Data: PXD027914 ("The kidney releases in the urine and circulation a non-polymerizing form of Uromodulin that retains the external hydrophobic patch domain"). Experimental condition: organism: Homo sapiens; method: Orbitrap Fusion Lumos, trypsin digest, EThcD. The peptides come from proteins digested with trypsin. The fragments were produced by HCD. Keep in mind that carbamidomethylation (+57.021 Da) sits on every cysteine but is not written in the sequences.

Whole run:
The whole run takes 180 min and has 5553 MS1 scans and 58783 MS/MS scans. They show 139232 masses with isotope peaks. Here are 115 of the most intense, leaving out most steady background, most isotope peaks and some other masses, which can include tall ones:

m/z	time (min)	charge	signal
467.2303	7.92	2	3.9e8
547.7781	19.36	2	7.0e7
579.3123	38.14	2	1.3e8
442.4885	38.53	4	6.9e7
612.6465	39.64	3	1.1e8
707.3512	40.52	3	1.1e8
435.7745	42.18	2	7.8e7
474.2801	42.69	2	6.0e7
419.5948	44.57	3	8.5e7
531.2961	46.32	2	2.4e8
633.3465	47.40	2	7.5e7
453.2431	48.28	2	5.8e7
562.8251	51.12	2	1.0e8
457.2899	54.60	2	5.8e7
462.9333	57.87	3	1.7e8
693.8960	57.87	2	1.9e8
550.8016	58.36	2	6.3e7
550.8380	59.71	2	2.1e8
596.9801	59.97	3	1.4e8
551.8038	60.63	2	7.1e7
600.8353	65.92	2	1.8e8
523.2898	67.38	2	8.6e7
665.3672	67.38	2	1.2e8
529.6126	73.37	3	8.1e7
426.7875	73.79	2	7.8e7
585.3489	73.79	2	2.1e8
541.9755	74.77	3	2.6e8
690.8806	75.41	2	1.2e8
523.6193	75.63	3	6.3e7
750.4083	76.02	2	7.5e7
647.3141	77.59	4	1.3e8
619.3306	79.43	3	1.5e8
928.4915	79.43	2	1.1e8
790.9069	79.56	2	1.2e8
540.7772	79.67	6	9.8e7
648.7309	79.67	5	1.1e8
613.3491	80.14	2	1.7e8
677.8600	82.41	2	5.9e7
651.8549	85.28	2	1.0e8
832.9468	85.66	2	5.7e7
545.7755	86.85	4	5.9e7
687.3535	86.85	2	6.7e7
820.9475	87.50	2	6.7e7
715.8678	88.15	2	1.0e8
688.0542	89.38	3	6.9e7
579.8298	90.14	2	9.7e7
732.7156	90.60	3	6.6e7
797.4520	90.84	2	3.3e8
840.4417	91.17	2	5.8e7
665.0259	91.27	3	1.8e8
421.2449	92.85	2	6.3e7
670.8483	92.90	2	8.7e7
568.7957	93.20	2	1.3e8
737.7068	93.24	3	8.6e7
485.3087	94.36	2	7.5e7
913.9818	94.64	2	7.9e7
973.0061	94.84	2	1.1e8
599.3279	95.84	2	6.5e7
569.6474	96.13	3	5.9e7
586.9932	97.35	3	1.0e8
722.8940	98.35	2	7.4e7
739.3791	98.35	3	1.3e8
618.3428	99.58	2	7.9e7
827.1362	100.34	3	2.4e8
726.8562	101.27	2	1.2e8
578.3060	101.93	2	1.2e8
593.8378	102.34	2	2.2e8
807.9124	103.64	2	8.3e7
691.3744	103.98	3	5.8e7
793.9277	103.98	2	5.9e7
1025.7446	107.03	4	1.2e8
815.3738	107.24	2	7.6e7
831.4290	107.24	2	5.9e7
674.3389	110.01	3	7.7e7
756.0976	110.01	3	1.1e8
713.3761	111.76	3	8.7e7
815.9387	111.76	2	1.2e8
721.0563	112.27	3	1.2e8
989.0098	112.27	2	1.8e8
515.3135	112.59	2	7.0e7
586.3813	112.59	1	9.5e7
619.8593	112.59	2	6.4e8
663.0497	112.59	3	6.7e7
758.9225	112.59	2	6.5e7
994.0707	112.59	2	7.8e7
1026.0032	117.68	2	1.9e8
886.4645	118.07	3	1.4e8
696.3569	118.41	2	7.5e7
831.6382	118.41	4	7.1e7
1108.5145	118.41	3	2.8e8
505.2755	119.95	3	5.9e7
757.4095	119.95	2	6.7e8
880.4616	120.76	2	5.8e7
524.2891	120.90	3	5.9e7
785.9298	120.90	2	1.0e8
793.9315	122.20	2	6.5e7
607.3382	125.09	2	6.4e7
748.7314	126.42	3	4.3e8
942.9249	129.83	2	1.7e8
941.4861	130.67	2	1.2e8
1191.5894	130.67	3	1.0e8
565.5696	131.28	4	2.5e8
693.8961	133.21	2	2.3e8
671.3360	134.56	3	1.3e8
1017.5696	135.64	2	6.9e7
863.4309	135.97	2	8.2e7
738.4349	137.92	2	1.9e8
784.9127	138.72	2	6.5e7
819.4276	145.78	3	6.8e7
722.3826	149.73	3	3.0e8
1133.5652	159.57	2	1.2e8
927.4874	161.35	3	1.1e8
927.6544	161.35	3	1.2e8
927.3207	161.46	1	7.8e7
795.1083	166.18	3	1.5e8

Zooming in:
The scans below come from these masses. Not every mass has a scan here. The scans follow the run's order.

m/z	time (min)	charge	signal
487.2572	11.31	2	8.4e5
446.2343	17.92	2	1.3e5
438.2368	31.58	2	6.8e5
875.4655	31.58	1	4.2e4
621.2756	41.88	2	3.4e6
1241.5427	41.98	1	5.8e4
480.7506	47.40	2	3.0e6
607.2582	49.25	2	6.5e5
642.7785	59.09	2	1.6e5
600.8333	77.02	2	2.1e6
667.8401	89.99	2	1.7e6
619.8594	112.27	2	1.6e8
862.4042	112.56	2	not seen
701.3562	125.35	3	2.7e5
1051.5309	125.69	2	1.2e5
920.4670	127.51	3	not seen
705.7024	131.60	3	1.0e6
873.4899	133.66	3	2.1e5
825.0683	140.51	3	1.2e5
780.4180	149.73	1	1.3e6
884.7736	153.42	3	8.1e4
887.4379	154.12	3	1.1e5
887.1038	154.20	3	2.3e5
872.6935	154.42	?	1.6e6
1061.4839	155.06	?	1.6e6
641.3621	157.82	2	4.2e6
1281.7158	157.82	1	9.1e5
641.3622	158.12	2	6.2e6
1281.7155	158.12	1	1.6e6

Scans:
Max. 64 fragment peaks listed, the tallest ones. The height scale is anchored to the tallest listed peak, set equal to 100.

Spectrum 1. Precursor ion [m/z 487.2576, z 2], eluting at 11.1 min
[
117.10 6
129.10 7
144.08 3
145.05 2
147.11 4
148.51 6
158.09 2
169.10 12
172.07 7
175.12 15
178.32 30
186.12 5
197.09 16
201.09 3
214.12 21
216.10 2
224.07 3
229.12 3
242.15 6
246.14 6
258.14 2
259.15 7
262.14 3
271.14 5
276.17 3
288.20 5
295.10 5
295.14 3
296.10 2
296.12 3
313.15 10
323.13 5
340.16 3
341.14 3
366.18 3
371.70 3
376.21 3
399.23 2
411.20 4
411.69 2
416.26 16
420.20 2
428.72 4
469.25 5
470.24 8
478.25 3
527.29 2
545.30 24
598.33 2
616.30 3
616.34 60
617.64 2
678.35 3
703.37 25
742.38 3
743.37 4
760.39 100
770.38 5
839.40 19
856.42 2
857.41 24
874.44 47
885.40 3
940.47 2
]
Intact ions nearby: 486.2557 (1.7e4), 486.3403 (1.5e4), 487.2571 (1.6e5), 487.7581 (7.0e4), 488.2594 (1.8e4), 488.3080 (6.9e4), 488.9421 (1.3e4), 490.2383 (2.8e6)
ID: VNGSAEQLR - 0.99
Annotated peaks:
* 144.08 = internal NG-CO
* 158.09 = y1-NH3+
* 172.07 = internal NG
* 175.12 = y1+
* 186.12 = a2+
* 197.09 = b2-NH3+
* 201.09 = internal AE
* 214.12 = b2+
* 216.10 = internal GSA
* 242.15 = internal QL
* 271.14 = b3+
* 288.20 = y2+
* 340.16 = b4-H2O+
* 341.14 = b4-NH3+
* 371.70 = y7-H2O++
* 399.23 = y3-NH3+
* 411.20 = b5-H2O+
* 416.26 = y3+
* 428.72 = y8-H2O++
* 478.25 = precursor-H2O++
* 527.29 = y4-H2O+
* 545.30 = y4+
* 598.33 = y5-H2O+
* 616.34 = y5+
* 703.37 = y6+
* 742.38 = y7-H2O+
* 743.37 = y7-NH3+
* 760.39 = y7+
* 856.42 = y8-H2O+
* 857.41 = y8-NH3+
* 874.44 = y8+

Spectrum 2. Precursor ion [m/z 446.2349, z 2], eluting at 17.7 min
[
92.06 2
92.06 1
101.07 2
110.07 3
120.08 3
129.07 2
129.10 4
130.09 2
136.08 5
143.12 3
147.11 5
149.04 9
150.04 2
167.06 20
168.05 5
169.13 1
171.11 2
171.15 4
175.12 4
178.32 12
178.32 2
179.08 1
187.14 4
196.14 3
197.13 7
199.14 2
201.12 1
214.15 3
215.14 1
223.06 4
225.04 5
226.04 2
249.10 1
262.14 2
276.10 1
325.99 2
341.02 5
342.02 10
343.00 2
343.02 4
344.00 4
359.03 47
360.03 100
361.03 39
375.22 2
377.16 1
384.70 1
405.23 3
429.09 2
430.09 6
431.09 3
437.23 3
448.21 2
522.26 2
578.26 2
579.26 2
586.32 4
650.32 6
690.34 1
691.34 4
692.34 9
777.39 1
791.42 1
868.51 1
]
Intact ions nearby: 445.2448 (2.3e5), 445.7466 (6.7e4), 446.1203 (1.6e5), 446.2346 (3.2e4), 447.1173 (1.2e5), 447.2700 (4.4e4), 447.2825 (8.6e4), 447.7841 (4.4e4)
ID: QIGAM[Oxidation]LDK - 0.90
Annotated peaks:
* 101.07 = a1+
* 129.10 = y1-H2O+
* 130.09 = y1-NH3+
* 147.11 = y1+
* 214.15 = a2+
* 262.14 = y2+
* 375.22 = y3+
* 437.23 = precursor-H2O++
* 522.26 = y4+
* 586.32 = y6-CH4SO+
* 650.32 = y6+

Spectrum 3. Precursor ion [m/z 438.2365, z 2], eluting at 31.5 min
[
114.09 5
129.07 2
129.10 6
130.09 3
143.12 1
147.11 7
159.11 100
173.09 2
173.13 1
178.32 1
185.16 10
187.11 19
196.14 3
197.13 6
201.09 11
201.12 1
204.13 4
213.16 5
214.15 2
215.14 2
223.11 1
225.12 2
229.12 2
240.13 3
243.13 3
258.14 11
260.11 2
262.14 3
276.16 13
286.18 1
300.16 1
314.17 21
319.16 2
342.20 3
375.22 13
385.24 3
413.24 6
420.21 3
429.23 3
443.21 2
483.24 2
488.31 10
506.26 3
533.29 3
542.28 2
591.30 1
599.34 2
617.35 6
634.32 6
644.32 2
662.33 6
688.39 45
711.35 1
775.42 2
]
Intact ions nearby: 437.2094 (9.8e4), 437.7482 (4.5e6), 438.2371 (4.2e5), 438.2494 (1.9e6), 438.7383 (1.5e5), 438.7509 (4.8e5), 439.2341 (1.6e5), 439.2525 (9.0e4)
Against scan 2, the neutral mass is about 16.00 Da lighter. The peaks in common include scan 2's y1+, y2+ and y3+. Shifted by that mass: scan 2's y4+ to 506.26, y6+ to 634.32.
ID: QIGAMLDK - 0.90
Annotated peaks:
* 129.10 = y1-H2O+
* 130.09 = y1-NH3+
* 147.11 = y1+
* 214.15 = a2+
* 225.12 = b2-NH3+
* 262.14 = y2+
* 375.22 = y3+
* 429.23 = precursor-H2O++
* 483.24 = b5-H2O+
* 506.26 = y4+
* 634.32 = y6+
* 711.35 = b7-H2O+

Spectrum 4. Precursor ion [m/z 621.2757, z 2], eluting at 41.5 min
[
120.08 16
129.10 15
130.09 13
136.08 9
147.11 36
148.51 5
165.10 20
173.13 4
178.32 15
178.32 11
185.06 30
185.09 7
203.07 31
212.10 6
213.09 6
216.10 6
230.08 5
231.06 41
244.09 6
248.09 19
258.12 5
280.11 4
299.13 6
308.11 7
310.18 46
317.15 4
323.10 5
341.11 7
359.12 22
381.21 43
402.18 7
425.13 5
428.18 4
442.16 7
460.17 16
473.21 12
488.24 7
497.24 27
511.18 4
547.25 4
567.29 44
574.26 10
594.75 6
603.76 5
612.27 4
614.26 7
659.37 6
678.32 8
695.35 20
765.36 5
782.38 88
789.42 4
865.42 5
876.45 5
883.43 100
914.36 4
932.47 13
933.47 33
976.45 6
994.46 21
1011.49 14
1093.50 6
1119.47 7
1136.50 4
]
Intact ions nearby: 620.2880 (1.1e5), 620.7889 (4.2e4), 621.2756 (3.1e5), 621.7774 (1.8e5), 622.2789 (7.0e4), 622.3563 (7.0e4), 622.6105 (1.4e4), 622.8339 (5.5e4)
ID: DDQTSQWAYK - 0.99
Annotated peaks:
* 129.10 = y1-H2O+
* 130.09 = y1-NH3+
* 136.08 = imm(Y)
* 147.11 = y1+
* 203.07 = a2+
* 216.10 = internal SQ
* 231.06 = b2+
* 244.09 = internal DQ
* 258.12 = internal WA
* 299.13 = internal QTS-H2O
* 310.18 = y2+
* 317.15 = internal QTS
* 341.11 = b3-H2O+
* 359.12 = b3+
* 381.21 = y3+
* 402.18 = internal SQW
* 442.16 = b4-H2O+
* 460.17 = b4+
* 473.21 = internal SQWA
* 497.24 = y8-H2O++
* 567.29 = y4+
* 612.27 = precursor-H2O++
* 678.32 = y5-NH3+
* 695.35 = y5+
* 765.36 = y6-NH3+
* 782.38 = y6+
* 865.42 = y7-H2O+
* 883.43 = y7+
* 914.36 = b8-H2O+
* 994.46 = y8-NH3+
* 1011.49 = y8+

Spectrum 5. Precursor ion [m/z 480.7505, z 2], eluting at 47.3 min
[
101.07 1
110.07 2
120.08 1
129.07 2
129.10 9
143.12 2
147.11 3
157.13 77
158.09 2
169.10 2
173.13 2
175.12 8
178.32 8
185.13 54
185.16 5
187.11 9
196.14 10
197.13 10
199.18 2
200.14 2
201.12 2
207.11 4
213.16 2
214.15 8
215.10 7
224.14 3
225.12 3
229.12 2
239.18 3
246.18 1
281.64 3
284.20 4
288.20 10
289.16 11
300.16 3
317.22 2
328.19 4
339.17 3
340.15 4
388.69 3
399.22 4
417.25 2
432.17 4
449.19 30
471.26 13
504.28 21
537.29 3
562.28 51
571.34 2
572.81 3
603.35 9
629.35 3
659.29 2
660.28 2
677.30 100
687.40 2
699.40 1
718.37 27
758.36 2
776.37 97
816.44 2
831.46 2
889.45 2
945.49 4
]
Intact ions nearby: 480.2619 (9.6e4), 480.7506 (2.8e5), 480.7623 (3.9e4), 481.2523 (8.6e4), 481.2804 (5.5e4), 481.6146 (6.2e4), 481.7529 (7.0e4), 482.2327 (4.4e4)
ID: ALVDLCGGR - 0.99
Annotated peaks:
* 157.13 = a2+
* 158.09 = y1-NH3+
* 175.12 = y1+
* 185.13 = b2+
* 185.16 = internal LV-CO
* 187.11 = internal VD-CO
* 201.12 = internal DL-CO
* 213.16 = internal LV
* 215.10 = internal VD
* 229.12 = internal DL
* 281.64 = y5++
* 284.20 = b3+
* 289.16 = y3+
* 328.19 = internal LVD
* 388.69 = y7++
* 399.22 = b4+
* 432.17 = y4-NH3+
* 449.19 = y4+
* 562.28 = y5+
* 659.29 = y6-H2O+
* 660.28 = y6-NH3+
* 677.30 = y6+
* 758.36 = y7-H2O+
* 776.37 = y7+
* 889.45 = y8+
Probable co-eluting peptide: ALIAKEEGDVVAVK, charge 3, m/z 481.28; its peaks: y1+ 147.11, y2+ 246.18, y3+ 317.22, y7+ 687.40, y8+ 816.44, y9+ 945.49

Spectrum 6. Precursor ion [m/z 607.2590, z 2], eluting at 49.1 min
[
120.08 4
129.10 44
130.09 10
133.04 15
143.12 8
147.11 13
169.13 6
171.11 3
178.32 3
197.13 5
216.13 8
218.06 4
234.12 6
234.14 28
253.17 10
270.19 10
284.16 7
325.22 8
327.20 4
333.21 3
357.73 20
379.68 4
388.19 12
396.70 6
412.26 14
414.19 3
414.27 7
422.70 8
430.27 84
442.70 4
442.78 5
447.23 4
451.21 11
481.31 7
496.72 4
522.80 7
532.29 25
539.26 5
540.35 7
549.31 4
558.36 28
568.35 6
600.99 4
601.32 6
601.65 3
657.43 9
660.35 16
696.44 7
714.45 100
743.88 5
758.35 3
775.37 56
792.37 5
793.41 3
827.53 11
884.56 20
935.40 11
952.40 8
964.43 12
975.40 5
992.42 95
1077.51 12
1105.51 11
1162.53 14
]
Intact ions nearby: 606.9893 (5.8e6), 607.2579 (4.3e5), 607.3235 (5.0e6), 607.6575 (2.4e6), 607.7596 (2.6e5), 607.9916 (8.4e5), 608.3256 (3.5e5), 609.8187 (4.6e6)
ID: NFCDMVGTNR - 0.90
Annotated peaks:
* 120.08 = imm(F)
* 133.04 = imm(C(cam))
* 234.12 = a2+
* 447.23 = y4+
* 792.37 = y7+
* 952.40 = y8+

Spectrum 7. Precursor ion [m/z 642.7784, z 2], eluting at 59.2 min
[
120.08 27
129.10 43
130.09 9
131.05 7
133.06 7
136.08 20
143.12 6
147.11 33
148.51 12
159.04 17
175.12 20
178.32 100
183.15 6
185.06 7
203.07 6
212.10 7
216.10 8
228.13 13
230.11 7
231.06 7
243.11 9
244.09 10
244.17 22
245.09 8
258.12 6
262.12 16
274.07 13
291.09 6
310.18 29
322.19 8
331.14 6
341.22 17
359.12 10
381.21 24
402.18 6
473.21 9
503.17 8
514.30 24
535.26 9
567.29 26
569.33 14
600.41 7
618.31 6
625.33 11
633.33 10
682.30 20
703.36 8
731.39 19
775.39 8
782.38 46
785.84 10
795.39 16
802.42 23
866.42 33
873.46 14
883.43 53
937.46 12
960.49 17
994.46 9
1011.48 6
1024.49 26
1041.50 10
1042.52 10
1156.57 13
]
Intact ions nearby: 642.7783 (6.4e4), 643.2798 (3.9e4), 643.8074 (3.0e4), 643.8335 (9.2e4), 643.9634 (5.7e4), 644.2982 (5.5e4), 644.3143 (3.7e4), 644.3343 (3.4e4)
Compared with scan 4, this peptide measures about 43.01 Da heavier. Recurring here: scan 4's y1+, y2+, y3+, y4+, y6+, y7+ and y8+. Shifted by that mass: that scan's b2+ to 274.07, b4+ to 503.17.
ID: [Carbamyl]-DDQTSQWAYK - 0.90
Annotated peaks:
* 129.10 = y1-H2O+
* 130.09 = y1-NH3+
* 131.05 = a1+
* 136.08 = imm(Y)
* 147.11 = y1+
* 159.04 = b1+
* 274.07 = b2+
* 310.18 = y2+
* 381.21 = y3+
* 402.18 = internal SQW
* 473.21 = internal SQWA
* 503.17 = b4+
* 567.29 = y4+
* 782.38 = y6+
* 883.43 = y7+
* 994.46 = y8-NH3+
* 1011.48 = y8+

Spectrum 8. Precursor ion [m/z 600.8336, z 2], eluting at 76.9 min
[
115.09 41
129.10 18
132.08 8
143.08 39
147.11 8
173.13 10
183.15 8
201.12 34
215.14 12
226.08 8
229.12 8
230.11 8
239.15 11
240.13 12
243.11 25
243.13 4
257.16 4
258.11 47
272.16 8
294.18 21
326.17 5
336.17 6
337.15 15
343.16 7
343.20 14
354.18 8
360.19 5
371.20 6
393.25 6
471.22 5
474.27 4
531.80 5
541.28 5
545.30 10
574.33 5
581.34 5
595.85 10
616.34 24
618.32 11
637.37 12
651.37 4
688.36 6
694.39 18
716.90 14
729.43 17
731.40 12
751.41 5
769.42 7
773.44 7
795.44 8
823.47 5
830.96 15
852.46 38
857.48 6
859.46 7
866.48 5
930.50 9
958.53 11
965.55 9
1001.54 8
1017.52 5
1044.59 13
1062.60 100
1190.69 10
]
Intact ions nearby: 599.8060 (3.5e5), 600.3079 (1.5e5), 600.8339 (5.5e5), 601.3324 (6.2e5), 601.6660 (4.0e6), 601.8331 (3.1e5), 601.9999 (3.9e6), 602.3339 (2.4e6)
ID: EITQLAAELGR - 0.90
Annotated peaks:
* 215.14 = a2+
* 243.13 = b2+
* 326.17 = b3-H2O+
* 474.27 = y4+
* 545.30 = y5+
* 616.34 = y6+
* 729.43 = y7+
* 857.48 = y8+
* 958.53 = y9+
Probable co-eluting peptide: AADINQKPIGTGPFVFK, charge 3, m/z 601.67; its peaks: b2+ 143.08, y1+ 147.11, b3+ 258.11, y2+ 294.18, y3+ 393.25, y5+ 637.37, y6+ 694.39, y7+ 795.44, y8+ 852.46, y9+ 965.55, y10+ 1062.60, y11+ 1190.69

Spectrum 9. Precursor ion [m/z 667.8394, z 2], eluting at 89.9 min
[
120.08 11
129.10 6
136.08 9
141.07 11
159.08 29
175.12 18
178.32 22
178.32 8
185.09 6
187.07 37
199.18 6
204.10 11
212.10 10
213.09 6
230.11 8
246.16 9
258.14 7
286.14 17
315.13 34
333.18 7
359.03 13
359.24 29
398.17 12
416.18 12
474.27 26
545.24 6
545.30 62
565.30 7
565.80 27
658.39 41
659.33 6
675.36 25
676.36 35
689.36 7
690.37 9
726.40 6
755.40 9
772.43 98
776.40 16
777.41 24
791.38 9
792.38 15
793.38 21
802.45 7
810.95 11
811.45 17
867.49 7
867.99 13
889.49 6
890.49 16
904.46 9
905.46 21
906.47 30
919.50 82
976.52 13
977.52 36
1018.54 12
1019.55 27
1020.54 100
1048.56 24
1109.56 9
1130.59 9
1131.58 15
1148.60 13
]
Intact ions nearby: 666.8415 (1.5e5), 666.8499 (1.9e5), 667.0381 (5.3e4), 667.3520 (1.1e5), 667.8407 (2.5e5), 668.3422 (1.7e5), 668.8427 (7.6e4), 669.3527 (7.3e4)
ID: GEQTFNLADLAR - 0.99
Annotated peaks:
* 120.08 = imm(F)
* 159.08 = a2+
* 175.12 = y1+
* 187.07 = b2+
* 212.10 = internal QT-H2O
* 230.11 = internal QT
* 246.16 = y2+
* 315.13 = b3+
* 359.24 = y3+
* 398.17 = b4-H2O+
* 416.18 = b4+
* 474.27 = y4+
* 545.24 = b5-H2O+
* 545.30 = y5+
* 565.80 = y10-H2O++
* 658.39 = y6+
* 755.40 = y7-NH3+
* 772.43 = y7+
* 919.50 = y8+
* 1020.54 = y9+
* 1130.59 = y10-H2O+
* 1131.58 = y10-NH3+
* 1148.60 = y10+

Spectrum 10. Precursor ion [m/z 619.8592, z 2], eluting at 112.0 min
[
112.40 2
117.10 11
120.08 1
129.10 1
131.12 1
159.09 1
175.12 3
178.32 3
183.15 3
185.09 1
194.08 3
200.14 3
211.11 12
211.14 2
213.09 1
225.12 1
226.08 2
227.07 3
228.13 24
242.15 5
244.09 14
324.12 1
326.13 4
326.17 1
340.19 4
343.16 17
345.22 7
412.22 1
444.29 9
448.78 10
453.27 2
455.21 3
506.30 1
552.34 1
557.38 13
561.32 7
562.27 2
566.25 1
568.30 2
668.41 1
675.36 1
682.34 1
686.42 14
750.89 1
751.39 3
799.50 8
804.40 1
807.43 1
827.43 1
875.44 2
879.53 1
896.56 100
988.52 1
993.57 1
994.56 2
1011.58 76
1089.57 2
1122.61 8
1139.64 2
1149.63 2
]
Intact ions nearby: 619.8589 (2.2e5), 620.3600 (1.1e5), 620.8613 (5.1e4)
ID: VQDPLEIVGLR - 0.99
Annotated peaks:
* 175.12 = y1+
* 183.15 = internal PL-CO
* 185.09 = internal DP-CO
* 200.14 = a2+
* 211.11 = b2-NH3+
* 211.14 = internal PL
* 213.09 = internal DP
* 228.13 = b2+
* 244.09 = internal QD
* 326.13 = b3-NH3+
* 326.17 = internal DPL
* 340.19 = internal PLE
* 343.16 = b3+
* 345.22 = y3+
* 444.29 = y4+
* 448.78 = y8++
* 453.27 = internal PLEI
* 455.21 = internal DPLE
* 506.30 = y9++
* 552.34 = internal PLEIV
* 557.38 = y5+
* 561.32 = y10-H2O++
* 668.41 = y6-H2O+
* 682.34 = b6+
* 686.42 = y6+
* 799.50 = y7+
* 879.53 = y8-NH3+
* 896.56 = y8+
* 993.57 = y9-H2O+
* 994.56 = y9-NH3+
* 1011.58 = y9+
* 1122.61 = y10-NH3+
* 1139.64 = y10+

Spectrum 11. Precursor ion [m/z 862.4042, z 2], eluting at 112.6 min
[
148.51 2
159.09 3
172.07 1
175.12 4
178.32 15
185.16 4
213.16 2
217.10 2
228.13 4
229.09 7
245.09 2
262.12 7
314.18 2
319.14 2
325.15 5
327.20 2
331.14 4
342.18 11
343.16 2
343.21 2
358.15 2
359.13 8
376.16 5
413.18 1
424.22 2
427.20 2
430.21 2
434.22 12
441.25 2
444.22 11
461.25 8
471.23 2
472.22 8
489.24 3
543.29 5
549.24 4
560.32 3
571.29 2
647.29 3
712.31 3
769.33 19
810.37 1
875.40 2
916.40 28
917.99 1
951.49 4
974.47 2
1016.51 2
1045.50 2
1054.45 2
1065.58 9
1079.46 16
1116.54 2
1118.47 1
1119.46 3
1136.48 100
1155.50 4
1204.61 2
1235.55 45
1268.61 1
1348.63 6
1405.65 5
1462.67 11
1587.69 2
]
ID: FNGGLVGYFGYDCVR - 0.90
Annotated peaks:
* 172.07 = internal NG
* 175.12 = y1+
* 185.16 = internal LV-CO
* 213.16 = internal LV
* 228.13 = internal GGL
* 229.09 = internal NGG
* 245.09 = b2-NH3+
* 262.12 = b2+
* 319.14 = b3+
* 327.20 = internal GGLV
* 342.18 = internal NGGL
* 358.15 = b4-H2O+
* 359.13 = b4-NH3+
* 376.16 = b4+
* 434.22 = y3+
* 461.25 = a5+
* 471.23 = b5-H2O+
* 472.22 = b5-NH3+
* 489.24 = b5+
* 549.24 = y4+
* 571.29 = b6-NH3+
* 712.31 = y5+
* 769.33 = y6+
* 916.40 = y7+
* 1079.46 = y8+
* 1118.47 = y9-H2O+
* 1119.46 = y9-NH3+
* 1136.48 = y9+
* 1235.55 = y10+
* 1348.63 = y11+
* 1405.65 = y12+
* 1462.67 = y13+

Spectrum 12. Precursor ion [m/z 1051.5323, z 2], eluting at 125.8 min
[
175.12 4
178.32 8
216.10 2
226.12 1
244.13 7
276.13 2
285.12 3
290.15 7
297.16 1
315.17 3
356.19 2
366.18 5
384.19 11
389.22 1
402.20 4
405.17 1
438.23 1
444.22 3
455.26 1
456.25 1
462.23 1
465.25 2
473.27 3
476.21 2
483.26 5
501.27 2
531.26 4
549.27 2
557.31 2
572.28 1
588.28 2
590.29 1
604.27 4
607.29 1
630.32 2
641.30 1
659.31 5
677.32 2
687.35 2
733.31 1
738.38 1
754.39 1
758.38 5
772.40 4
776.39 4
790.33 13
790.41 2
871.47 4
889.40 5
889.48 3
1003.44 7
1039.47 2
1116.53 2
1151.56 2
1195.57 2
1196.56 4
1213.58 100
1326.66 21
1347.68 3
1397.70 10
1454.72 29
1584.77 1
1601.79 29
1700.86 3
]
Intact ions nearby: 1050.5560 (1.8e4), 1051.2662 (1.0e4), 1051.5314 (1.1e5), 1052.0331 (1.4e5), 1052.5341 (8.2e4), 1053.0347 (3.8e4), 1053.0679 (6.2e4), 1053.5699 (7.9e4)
ID: VSAGSVFGALPLNVGEQADDR - 0.95
Annotated peaks:
* 175.12 = y1+
* 216.10 = internal SAG
* 226.12 = internal GSV-H2O
* 244.13 = internal GSV
* 276.13 = internal FGA
* 290.15 = y2+
* 297.16 = b4-H2O+
* 315.17 = b4+
* 384.19 = b5-H2O+
* 389.22 = internal FGAL
* 402.20 = b5+
* 405.17 = y3+
* 473.27 = a6+
* 476.21 = y4+
* 483.26 = b6-H2O+
* 501.27 = b6+
* 604.27 = y5+
* 607.29 = y11++
* 630.32 = b7-H2O+
* 687.35 = b8-H2O+
* 733.31 = y6+
* 758.38 = b9-H2O+
* 776.39 = b9+
* 790.33 = y7+
* 871.47 = b10-H2O+
* 889.40 = y8+
* 889.48 = b10+
* 1003.44 = y9+
* 1116.53 = y10+
* 1195.57 = y11-H2O+
* 1196.56 = y11-NH3+
* 1213.58 = y11+
* 1326.66 = y12+
* 1397.70 = y13+
* 1454.72 = y14+
* 1584.77 = y15-NH3+
* 1601.79 = y15+
* 1700.86 = y16+

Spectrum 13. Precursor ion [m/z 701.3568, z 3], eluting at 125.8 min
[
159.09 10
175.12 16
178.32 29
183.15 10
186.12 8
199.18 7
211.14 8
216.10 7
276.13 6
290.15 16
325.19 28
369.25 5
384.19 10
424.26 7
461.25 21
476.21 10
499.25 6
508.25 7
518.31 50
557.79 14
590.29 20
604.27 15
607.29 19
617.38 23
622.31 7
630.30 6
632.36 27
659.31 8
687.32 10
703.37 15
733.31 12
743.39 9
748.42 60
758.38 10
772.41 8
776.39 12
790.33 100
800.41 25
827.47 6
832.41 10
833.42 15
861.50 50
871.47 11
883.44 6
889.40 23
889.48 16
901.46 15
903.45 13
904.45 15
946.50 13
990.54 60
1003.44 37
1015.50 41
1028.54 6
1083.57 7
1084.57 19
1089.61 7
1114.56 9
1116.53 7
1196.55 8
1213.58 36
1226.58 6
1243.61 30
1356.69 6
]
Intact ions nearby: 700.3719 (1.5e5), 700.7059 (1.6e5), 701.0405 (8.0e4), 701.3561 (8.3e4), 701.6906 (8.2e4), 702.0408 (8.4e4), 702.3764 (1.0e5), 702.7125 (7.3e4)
Same neutral mass as scan 12, in a different charge state and at about the same time. The peaks in common include scan 12's y5+, y6+, y7+, y8+, y9+, y10+, y11+ and y11++.
ID: VSAGSVFGALPLNVGEQADDR - 0.99
Annotated peaks:
* 175.12 = y1+
* 216.10 = internal SAG
* 276.13 = internal FGA
* 290.15 = y2+
* 325.19 = internal PLN
* 384.19 = b5-H2O+
* 424.26 = internal PLNV
* 476.21 = y4+
* 604.27 = y5+
* 607.29 = y11++
* 733.31 = y6+
* 758.38 = b9-H2O+
* 776.39 = b9+
* 790.33 = y7+
* 871.47 = b10-H2O+
* 889.40 = y8+
* 889.48 = b10+
* 1003.44 = y9+
* 1116.53 = y10+
* 1196.55 = y11-NH3+
* 1213.58 = y11+
Probable co-eluting peptide: VRNEMGLTNVEIMVPFVR, charge 3, m/z 702.04; its peaks: y4+ 518.31, y5+ 617.38, b5+ 630.30, b6+ 687.32, y6+ 748.42, b7+ 800.41, y7+ 861.50, b8+ 901.46, y8+ 990.54, b9+ 1015.50, y9+ 1089.61, b10+ 1114.56, b11+ 1243.61, b12+ 1356.69

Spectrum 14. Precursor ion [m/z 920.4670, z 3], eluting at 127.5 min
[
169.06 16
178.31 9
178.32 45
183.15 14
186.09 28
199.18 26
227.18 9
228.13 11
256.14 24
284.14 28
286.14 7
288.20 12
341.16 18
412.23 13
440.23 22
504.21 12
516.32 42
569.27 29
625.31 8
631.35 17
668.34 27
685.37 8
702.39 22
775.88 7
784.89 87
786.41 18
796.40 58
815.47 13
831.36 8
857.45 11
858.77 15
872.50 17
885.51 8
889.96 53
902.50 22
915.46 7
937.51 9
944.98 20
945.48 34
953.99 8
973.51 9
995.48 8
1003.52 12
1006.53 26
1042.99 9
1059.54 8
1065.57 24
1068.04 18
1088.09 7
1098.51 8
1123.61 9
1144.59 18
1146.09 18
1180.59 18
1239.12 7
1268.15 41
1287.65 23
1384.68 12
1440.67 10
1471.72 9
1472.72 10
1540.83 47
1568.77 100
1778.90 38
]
ID: GQPWGVEVQPLPSGFDYSLADGGVRK - 0.99
Annotated peaks:
* 169.06 = b2-NH3+
* 186.09 = b2+
* 228.13 = internal VQ
* 256.14 = internal PW-CO
* 284.14 = internal PW
* 286.14 = internal GVE
* 341.16 = internal PWG
* 440.23 = internal PWGV
* 504.21 = internal PSGFD
* 516.32 = y5+
* 569.27 = internal PWGVE
* 625.31 = b6+
* 631.35 = y6+
* 668.34 = internal PWGVEV
* 685.37 = y7-NH3+
* 702.39 = y7+
* 775.88 = y15-H2O++
* 784.89 = y15++
* 815.47 = y8+
* 858.77 = y24+++
* 889.96 = y17++
* 902.50 = y9+
* 944.98 = y18-H2O++
* 945.48 = y18-NH3++
* 953.99 = y18++
* 1003.52 = y19++
* 1059.54 = y20-NH3++
* 1065.57 = y10+
* 1068.04 = y20++
* 1146.09 = y22++
* 1180.59 = y11+
* 1239.12 = y23++
* 1287.65 = y24++
* 1384.68 = y13+
* 1471.72 = y14+
* 1472.72 = y14+ M+1
* 1568.77 = y15+
* 1778.90 = y17+

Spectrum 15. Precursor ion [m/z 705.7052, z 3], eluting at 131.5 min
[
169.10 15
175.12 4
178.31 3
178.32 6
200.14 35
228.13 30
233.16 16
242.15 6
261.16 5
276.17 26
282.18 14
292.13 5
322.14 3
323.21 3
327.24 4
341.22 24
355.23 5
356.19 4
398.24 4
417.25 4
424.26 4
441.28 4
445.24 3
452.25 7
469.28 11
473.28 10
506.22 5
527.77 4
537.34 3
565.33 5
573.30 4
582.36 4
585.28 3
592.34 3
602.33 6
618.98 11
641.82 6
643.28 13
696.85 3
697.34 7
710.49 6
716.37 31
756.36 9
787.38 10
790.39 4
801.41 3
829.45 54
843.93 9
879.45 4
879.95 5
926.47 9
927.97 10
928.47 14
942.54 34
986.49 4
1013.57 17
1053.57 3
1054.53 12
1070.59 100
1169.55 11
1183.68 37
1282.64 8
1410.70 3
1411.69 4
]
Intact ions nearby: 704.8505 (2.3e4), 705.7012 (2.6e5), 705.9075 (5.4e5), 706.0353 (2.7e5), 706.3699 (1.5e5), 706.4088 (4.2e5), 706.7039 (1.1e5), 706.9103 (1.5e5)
ID: LFPALYQLDGAGLLHDDTR - 0.90
Annotated peaks:
* 175.12 = y1+
* 233.16 = a2+
* 242.15 = internal AGL
* 261.16 = b2+
* 276.17 = y2+
* 282.18 = internal PAL
* 322.14 = y5++
* 355.23 = internal AGLL
* 445.24 = internal PALY
* 506.22 = y4+
* 527.77 = y10++
* 573.30 = internal PALYQ
* 585.28 = y11++
* 618.98 = y17+++
* 641.82 = y12++
* 643.28 = y5+
* 696.85 = y13-H2O++
* 697.34 = y13-NH3++
* 756.36 = y6+
* 787.38 = y14++
* 843.93 = y15++
* 879.45 = y16++
* 879.95 = y16++ M+1
* 926.47 = y8+
* 927.97 = y17++
* 928.47 = y17++ M+1
* 1054.53 = y10+
* 1169.55 = y11+
* 1282.64 = y12+
* 1410.70 = y13+
* 1411.69 = y13+ M+1
Probable co-eluting peptide: NLLGAILNEGGLAR, charge 2, m/z 705.91; its peaks: b2+ 228.13, b3+ 341.22, b4+ 398.24, b5+ 469.28, y5+ 473.28, b6+ 582.36, y6+ 602.33, y7+ 716.37, y8+ 829.45, y9+ 942.54, y10+ 1013.57, y11+ 1070.59, y12+ 1183.68

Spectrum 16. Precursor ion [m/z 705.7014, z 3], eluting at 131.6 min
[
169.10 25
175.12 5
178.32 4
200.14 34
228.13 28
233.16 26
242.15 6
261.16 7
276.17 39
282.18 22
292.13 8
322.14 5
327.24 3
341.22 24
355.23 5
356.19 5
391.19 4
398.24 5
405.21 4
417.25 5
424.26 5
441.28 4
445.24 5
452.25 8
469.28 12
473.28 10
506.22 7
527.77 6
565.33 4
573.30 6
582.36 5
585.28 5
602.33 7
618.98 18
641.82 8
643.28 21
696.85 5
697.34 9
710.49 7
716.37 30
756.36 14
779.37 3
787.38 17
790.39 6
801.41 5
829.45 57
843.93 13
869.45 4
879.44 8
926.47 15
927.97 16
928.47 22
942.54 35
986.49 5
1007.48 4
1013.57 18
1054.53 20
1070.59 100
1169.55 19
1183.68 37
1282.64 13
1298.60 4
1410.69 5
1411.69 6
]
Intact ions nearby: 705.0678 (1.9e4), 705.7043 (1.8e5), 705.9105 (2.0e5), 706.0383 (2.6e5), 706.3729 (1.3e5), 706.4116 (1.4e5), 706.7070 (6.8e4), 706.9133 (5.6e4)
The same precursor as scan 15 and at about the same time. Shared peaks include that scan's y12+, y12++, y13+, y14++, y15++, y16++, y17++ and y17+++.
ID: LFPALYQLDGAGLLHDDTR - 0.99
Annotated peaks:
* 175.12 = y1+
* 233.16 = a2+
* 242.15 = internal AGL
* 261.16 = b2+
* 276.17 = y2+
* 282.18 = internal PAL
* 322.14 = y5++
* 355.23 = internal AGLL
* 391.19 = y3+
* 405.21 = internal LYQ
* 445.24 = internal PALY
* 506.22 = y4+
* 527.77 = y10++
* 573.30 = internal PALYQ
* 585.28 = y11++
* 618.98 = y17+++
* 641.82 = y12++
* 643.28 = y5+
* 696.85 = y13-H2O++
* 697.34 = y13-NH3++
* 756.36 = y6+
* 787.38 = y14++
* 843.93 = y15++
* 869.45 = y7+
* 879.44 = y16++
* 926.47 = y8+
* 927.97 = y17++
* 928.47 = y17++ M+1
* 1054.53 = y10+
* 1169.55 = y11+
* 1282.64 = y12+
* 1410.69 = y13+
* 1411.69 = y13+ M+1
Probable co-eluting peptide: NLLGAILNEGGLAR, charge 2, m/z 705.91; its peaks: b2+ 228.13, b3+ 341.22, b4+ 398.24, b5+ 469.28, y5+ 473.28, b6+ 582.36, y6+ 602.33, y7+ 716.37, y8+ 829.45, y9+ 942.54, y10+ 1013.57, y11+ 1070.59, y12+ 1183.68

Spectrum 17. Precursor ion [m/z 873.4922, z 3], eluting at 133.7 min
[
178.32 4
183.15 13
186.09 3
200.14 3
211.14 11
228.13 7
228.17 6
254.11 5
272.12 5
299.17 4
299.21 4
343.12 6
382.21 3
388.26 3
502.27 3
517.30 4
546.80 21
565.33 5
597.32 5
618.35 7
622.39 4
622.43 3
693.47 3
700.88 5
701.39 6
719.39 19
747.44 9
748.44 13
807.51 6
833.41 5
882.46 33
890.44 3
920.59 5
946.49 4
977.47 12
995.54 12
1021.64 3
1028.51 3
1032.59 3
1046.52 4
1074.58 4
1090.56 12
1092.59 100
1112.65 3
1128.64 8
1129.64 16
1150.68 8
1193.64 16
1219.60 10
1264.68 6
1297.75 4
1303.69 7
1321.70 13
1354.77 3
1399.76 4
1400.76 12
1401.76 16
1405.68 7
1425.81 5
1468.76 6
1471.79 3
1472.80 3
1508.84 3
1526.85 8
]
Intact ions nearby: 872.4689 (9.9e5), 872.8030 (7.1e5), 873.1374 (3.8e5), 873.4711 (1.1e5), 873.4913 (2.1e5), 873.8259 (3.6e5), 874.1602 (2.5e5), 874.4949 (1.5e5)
ID: VKAPILANITEFGATPLYTTEQLK - 0.90
Annotated peaks:
* 186.09 = internal AN
* 200.14 = internal KA
* 211.14 = b2-NH3+
* 228.13 = internal NI
* 228.17 = b2+
* 299.17 = internal LAN
* 299.21 = b3+
* 388.26 = y3+
* 517.30 = y4+
* 546.80 = y9++
* 597.32 = y10++
* 618.35 = y5+
* 622.39 = internal PILANI
* 622.43 = b6+
* 693.47 = b7+
* 701.39 = y6-H2O+
* 719.39 = y6+
* 807.51 = b8+
* 882.46 = y7+
* 920.59 = b9+
* 995.54 = y8+
* 1021.64 = b10+
* 1074.58 = y9-H2O+
* 1092.59 = y9+
* 1150.68 = b11+
* 1193.64 = y10+
* 1264.68 = y11+
* 1297.75 = b12+
* 1303.69 = y12-H2O+
* 1321.70 = y12+
* 1354.77 = b13+
* 1425.81 = b14+
* 1468.76 = y13+
* 1508.84 = b15-H2O+
* 1526.85 = b15+
Probable co-eluting peptide: VDGAWELSDNLMELR, charge 2, m/z 874.42; its peaks: b3+ 272.12, y7+ 890.44, y8+ 977.47, y9+ 1090.56, y10+ 1219.60, y11+ 1405.68

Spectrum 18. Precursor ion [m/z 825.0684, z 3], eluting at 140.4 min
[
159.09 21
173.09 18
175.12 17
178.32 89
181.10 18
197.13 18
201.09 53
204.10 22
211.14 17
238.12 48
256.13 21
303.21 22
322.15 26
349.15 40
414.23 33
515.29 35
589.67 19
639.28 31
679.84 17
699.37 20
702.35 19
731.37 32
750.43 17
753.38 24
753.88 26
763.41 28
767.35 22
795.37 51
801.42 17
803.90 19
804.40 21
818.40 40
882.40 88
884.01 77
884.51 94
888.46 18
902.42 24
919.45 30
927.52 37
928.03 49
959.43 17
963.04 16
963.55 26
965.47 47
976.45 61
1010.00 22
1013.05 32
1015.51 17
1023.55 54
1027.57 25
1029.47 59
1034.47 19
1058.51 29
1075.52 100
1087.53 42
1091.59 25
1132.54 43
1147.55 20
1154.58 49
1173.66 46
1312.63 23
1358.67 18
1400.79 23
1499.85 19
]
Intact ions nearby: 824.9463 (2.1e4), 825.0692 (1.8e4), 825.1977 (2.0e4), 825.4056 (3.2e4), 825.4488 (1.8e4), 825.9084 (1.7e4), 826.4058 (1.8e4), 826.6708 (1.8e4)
ID: VPGFEQGNFVGPTLFSGVTTDM[Oxidation]R isolated at M+1 - 0.90
Annotated peaks:
* 175.12 = y1+
* 197.13 = b2+
* 238.12 = internal GPT-H2O
* 256.13 = internal GPT
* 322.15 = y2+
* 639.28 = y5+
* 731.37 = y7-CH4SO+
* 795.37 = y7+
* 818.40 = y8-CH4SO+
* 882.40 = y8+
* 959.43 = b9-NH3+
* 965.47 = y9-CH4SO+
* 976.45 = b9+
* 1029.47 = y9+
* 1075.52 = b10+
* 1132.54 = b11+
* 1312.63 = b13-H2O+

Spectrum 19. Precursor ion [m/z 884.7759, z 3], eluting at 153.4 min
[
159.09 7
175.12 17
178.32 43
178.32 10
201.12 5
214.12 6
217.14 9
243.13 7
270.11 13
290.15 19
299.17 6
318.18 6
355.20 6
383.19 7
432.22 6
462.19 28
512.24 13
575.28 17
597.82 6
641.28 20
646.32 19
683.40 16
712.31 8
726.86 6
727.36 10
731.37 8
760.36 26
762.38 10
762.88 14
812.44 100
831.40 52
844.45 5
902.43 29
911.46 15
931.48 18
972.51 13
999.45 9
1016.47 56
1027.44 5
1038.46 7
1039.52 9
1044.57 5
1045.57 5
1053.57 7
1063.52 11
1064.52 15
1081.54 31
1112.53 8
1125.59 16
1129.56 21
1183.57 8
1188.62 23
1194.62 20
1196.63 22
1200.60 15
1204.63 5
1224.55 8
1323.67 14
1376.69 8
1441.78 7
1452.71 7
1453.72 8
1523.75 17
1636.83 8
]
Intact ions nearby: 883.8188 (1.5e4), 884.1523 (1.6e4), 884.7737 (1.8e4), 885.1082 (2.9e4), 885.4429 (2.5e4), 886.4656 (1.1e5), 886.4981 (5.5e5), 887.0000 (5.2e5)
ID: RLNWLEPGDIEEALNAANAIGDDR - 0.99
Annotated peaks:
* 159.09 = imm(W)
* 175.12 = y1+
* 243.13 = internal LE
* 270.11 = internal PGD
* 290.15 = y2+
* 299.17 = internal ALN
* 383.19 = internal PGDI
* 462.19 = y4+
* 512.24 = internal PGDIE
* 575.28 = y5+
* 597.82 = b10++
* 641.28 = internal PGDIEE
* 646.32 = y6+
* 683.40 = b5+
* 726.86 = b12++
* 727.36 = b12++ M+1
* 760.36 = y7+
* 762.38 = b13++
* 762.88 = b13++ M+1
* 812.44 = b6+
* 831.40 = y8+
* 902.43 = y9+
* 911.46 = b16++
* 999.45 = y10-NH3+
* 1016.47 = y10+
* 1039.52 = b19++
* 1063.52 = b9-H2O+
* 1064.52 = b9-NH3+
* 1081.54 = b9+
* 1112.53 = y11-NH3+
* 1129.56 = y11+
* 1183.57 = y12-NH3+
* 1194.62 = b10+
* 1200.60 = y12+
* 1323.67 = b11+
* 1452.71 = b12+
* 1453.72 = b12+ M+1
* 1523.75 = b13+
* 1636.83 = b14+

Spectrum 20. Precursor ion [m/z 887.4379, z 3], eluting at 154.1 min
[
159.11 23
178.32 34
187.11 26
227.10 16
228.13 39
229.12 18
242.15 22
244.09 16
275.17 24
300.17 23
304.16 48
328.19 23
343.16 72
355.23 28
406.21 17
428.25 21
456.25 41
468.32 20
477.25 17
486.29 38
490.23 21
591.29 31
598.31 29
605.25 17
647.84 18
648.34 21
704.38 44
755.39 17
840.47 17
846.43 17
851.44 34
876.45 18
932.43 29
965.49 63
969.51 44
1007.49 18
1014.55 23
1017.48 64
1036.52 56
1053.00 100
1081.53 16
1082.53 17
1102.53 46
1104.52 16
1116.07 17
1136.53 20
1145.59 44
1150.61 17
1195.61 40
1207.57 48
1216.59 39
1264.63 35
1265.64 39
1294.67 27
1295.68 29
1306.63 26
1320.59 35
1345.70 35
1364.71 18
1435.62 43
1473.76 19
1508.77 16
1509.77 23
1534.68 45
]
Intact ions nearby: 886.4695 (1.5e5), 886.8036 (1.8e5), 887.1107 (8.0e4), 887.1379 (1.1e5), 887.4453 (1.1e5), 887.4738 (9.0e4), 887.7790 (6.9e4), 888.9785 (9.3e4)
ID: VQDLVAGLSEIVDSEEEKLDADER isolated at M+1 - 0.99
Annotated peaks:
* 228.13 = b2+
* 242.15 = internal AGL
* 304.16 = y2+
* 328.19 = internal DLV
* 343.16 = b3+
* 428.25 = a4+
* 456.25 = b4+
* 490.23 = y4+
* 605.25 = y5+
* 846.43 = y7+
* 932.43 = y16++
* 1017.48 = y18++
* 1053.00 = y19++
* 1102.53 = y20++
* 1104.52 = y9+
* 1216.59 = y22++
* 1320.59 = y11+
* 1435.62 = y12+
* 1534.68 = y13+

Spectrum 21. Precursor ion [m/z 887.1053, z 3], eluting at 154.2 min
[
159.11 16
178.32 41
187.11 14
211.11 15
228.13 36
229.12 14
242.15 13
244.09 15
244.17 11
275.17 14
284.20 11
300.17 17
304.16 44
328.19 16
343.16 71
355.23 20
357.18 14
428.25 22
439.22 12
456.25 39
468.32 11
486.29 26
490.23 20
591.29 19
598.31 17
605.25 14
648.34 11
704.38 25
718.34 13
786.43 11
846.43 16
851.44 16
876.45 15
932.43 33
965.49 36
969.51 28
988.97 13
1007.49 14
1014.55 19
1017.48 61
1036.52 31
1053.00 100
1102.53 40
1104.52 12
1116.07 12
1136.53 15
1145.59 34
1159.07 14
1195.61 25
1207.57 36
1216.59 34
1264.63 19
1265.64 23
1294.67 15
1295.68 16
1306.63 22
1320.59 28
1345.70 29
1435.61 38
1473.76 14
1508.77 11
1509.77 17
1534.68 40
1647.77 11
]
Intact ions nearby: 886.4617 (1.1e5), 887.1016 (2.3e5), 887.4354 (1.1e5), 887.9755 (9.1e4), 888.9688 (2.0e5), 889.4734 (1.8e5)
ID: VQDLVAGLSEIVDSEEEKLDADER - 0.99
Annotated peaks:
* 211.11 = b2-NH3+
* 228.13 = b2+
* 229.12 = internal DL
* 242.15 = internal AGL
* 244.09 = internal QD
* 284.20 = internal LVA
* 304.16 = y2+
* 328.19 = internal DLV
* 343.16 = b3+
* 357.18 = internal QDL
* 428.25 = a4+
* 439.22 = b4-NH3+
* 456.25 = b4+
* 490.23 = y4+
* 605.25 = y5+
* 718.34 = y6+
* 846.43 = y7+
* 932.43 = y16++
* 988.97 = y17++
* 1017.48 = y18++
* 1053.00 = y19++
* 1102.53 = y20++
* 1104.52 = y9+
* 1159.07 = y21++
* 1216.59 = y22++
* 1320.59 = y11+
* 1435.61 = y12+
* 1534.68 = y13+
* 1647.77 = y14+

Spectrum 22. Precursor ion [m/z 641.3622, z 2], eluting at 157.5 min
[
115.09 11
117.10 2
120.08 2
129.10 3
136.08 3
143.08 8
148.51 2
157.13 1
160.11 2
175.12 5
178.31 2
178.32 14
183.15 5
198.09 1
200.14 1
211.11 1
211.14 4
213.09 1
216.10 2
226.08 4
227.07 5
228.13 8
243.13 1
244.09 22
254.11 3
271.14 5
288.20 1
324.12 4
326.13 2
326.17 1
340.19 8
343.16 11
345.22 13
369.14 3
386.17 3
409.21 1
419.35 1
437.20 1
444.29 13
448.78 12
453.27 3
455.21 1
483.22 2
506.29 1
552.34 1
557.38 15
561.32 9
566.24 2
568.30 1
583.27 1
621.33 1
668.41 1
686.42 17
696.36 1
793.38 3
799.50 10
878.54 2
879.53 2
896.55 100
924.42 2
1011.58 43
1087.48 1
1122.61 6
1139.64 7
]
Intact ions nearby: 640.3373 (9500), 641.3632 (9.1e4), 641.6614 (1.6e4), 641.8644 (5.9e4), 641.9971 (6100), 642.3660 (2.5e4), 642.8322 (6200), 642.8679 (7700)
Relative to scan 10, this peptide measures about 43.01 Da heavier. The peaks in common include that scan's y5+, y6+, y7+, y8+, y8++, y9+, y9++ and y10+. Shifted by that mass: scan 10's b2+ to 271.14, b3+ to 386.17.
ID: [Carbamyl]-VQDPLEIVGLR - 0.85
Annotated peaks:
* 115.09 = a1+
* 143.08 = b1+
* 175.12 = y1+
* 183.15 = internal PL-CO
* 211.14 = internal PL
* 213.09 = internal DP
* 216.10 = internal QD-CO
* 243.13 = internal LE
* 244.09 = internal QD
* 254.11 = b2-NH3+
* 271.14 = b2+
* 288.20 = y2+
* 326.17 = internal DPL
* 340.19 = internal PLE
* 345.22 = y3+
* 369.14 = b3-NH3+
* 386.17 = b3+
* 444.29 = y4+
* 448.78 = y8++
* 453.27 = internal PLEI
* 455.21 = internal DPLE
* 483.22 = b4+
* 506.29 = y9++
* 552.34 = internal PLEIV
* 557.38 = y5+
* 561.32 = y10-H2O++
* 668.41 = y6-H2O+
* 686.42 = y6+
* 799.50 = y7+
* 878.54 = y8-H2O+
* 879.53 = y8-NH3+
* 896.55 = y8+
* 1011.58 = y9+
* 1122.61 = y10-NH3+
* 1139.64 = y10+

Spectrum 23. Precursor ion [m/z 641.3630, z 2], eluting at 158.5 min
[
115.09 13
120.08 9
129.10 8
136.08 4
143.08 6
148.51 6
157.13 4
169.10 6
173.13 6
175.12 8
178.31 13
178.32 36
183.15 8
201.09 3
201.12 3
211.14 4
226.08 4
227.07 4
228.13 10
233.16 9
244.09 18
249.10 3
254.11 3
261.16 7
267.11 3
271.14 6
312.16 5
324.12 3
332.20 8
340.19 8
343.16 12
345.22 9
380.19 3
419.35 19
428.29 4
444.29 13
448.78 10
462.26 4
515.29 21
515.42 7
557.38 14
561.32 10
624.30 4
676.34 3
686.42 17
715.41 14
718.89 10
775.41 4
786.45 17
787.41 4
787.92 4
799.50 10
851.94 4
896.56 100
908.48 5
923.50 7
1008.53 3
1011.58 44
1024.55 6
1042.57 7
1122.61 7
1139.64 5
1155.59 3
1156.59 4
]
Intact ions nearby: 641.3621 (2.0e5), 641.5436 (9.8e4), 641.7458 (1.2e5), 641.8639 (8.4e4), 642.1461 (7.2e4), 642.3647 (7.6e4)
Same precursor as scan 22. Recurring here: that scan's y4+, y5+, y6+, y7+, y8+, y8++, y9+ and y10+.
ID: [Carbamyl]-VQDPLEIVGLR - 0.85
Annotated peaks:
* 115.09 = a1+
* 143.08 = b1+
* 175.12 = y1+
* 183.15 = internal PL-CO
* 211.14 = internal PL
* 244.09 = internal QD
* 254.11 = b2-NH3+
* 271.14 = b2+
* 340.19 = internal PLE
* 345.22 = y3+
* 444.29 = y4+
* 448.78 = y8++
* 557.38 = y5+
* 561.32 = y10-H2O++
* 686.42 = y6+
* 799.50 = y7+
* 896.56 = y8+
* 1011.58 = y9+
* 1122.61 = y10-NH3+
* 1139.64 = y10+

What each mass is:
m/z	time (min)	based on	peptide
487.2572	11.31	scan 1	VNGSAEQLR
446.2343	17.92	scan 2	QIGAM[Oxidation]LDK
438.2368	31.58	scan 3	QIGAMLDK
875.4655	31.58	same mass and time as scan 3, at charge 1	QIGAMLDK
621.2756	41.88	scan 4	DDQTSQWAYK
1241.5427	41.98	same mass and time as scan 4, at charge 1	DDQTSQWAYK
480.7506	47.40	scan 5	ALVDLCGGR
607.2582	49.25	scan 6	NFCDMVGTNR
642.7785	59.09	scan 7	[Carbamyl]-DDQTSQWAYK
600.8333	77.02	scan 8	EITQLAAELGR
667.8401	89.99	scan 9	GEQTFNLADLAR
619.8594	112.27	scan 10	VQDPLEIVGLR
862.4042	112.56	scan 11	FNGGLVGYFGYDCVR
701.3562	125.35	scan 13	VSAGSVFGALPLNVGEQADDR
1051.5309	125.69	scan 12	VSAGSVFGALPLNVGEQADDR
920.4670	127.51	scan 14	GQPWGVEVQPLPSGFDYSLADGGVRK
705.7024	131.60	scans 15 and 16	LFPALYQLDGAGLLHDDTR
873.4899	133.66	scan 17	VKAPILANITEFGATPLYTTEQLK
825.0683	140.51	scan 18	VPGFEQGNFVGPTLFSGVTTDM[Oxidation]R isolated at M+1
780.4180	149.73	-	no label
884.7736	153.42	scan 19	RLNWLEPGDIEEALNAANAIGDDR
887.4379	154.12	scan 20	VQDLVAGLSEIVDSEEEKLDADER isolated at M+1
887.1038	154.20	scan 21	VQDLVAGLSEIVDSEEEKLDADER
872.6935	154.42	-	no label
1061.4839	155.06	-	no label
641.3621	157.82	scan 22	[Carbamyl]-VQDPLEIVGLR
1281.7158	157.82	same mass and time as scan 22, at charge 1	[Carbamyl]-VQDPLEIVGLR
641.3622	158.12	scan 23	[Carbamyl]-VQDPLEIVGLR
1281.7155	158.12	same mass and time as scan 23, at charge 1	[Carbamyl]-VQDPLEIVGLR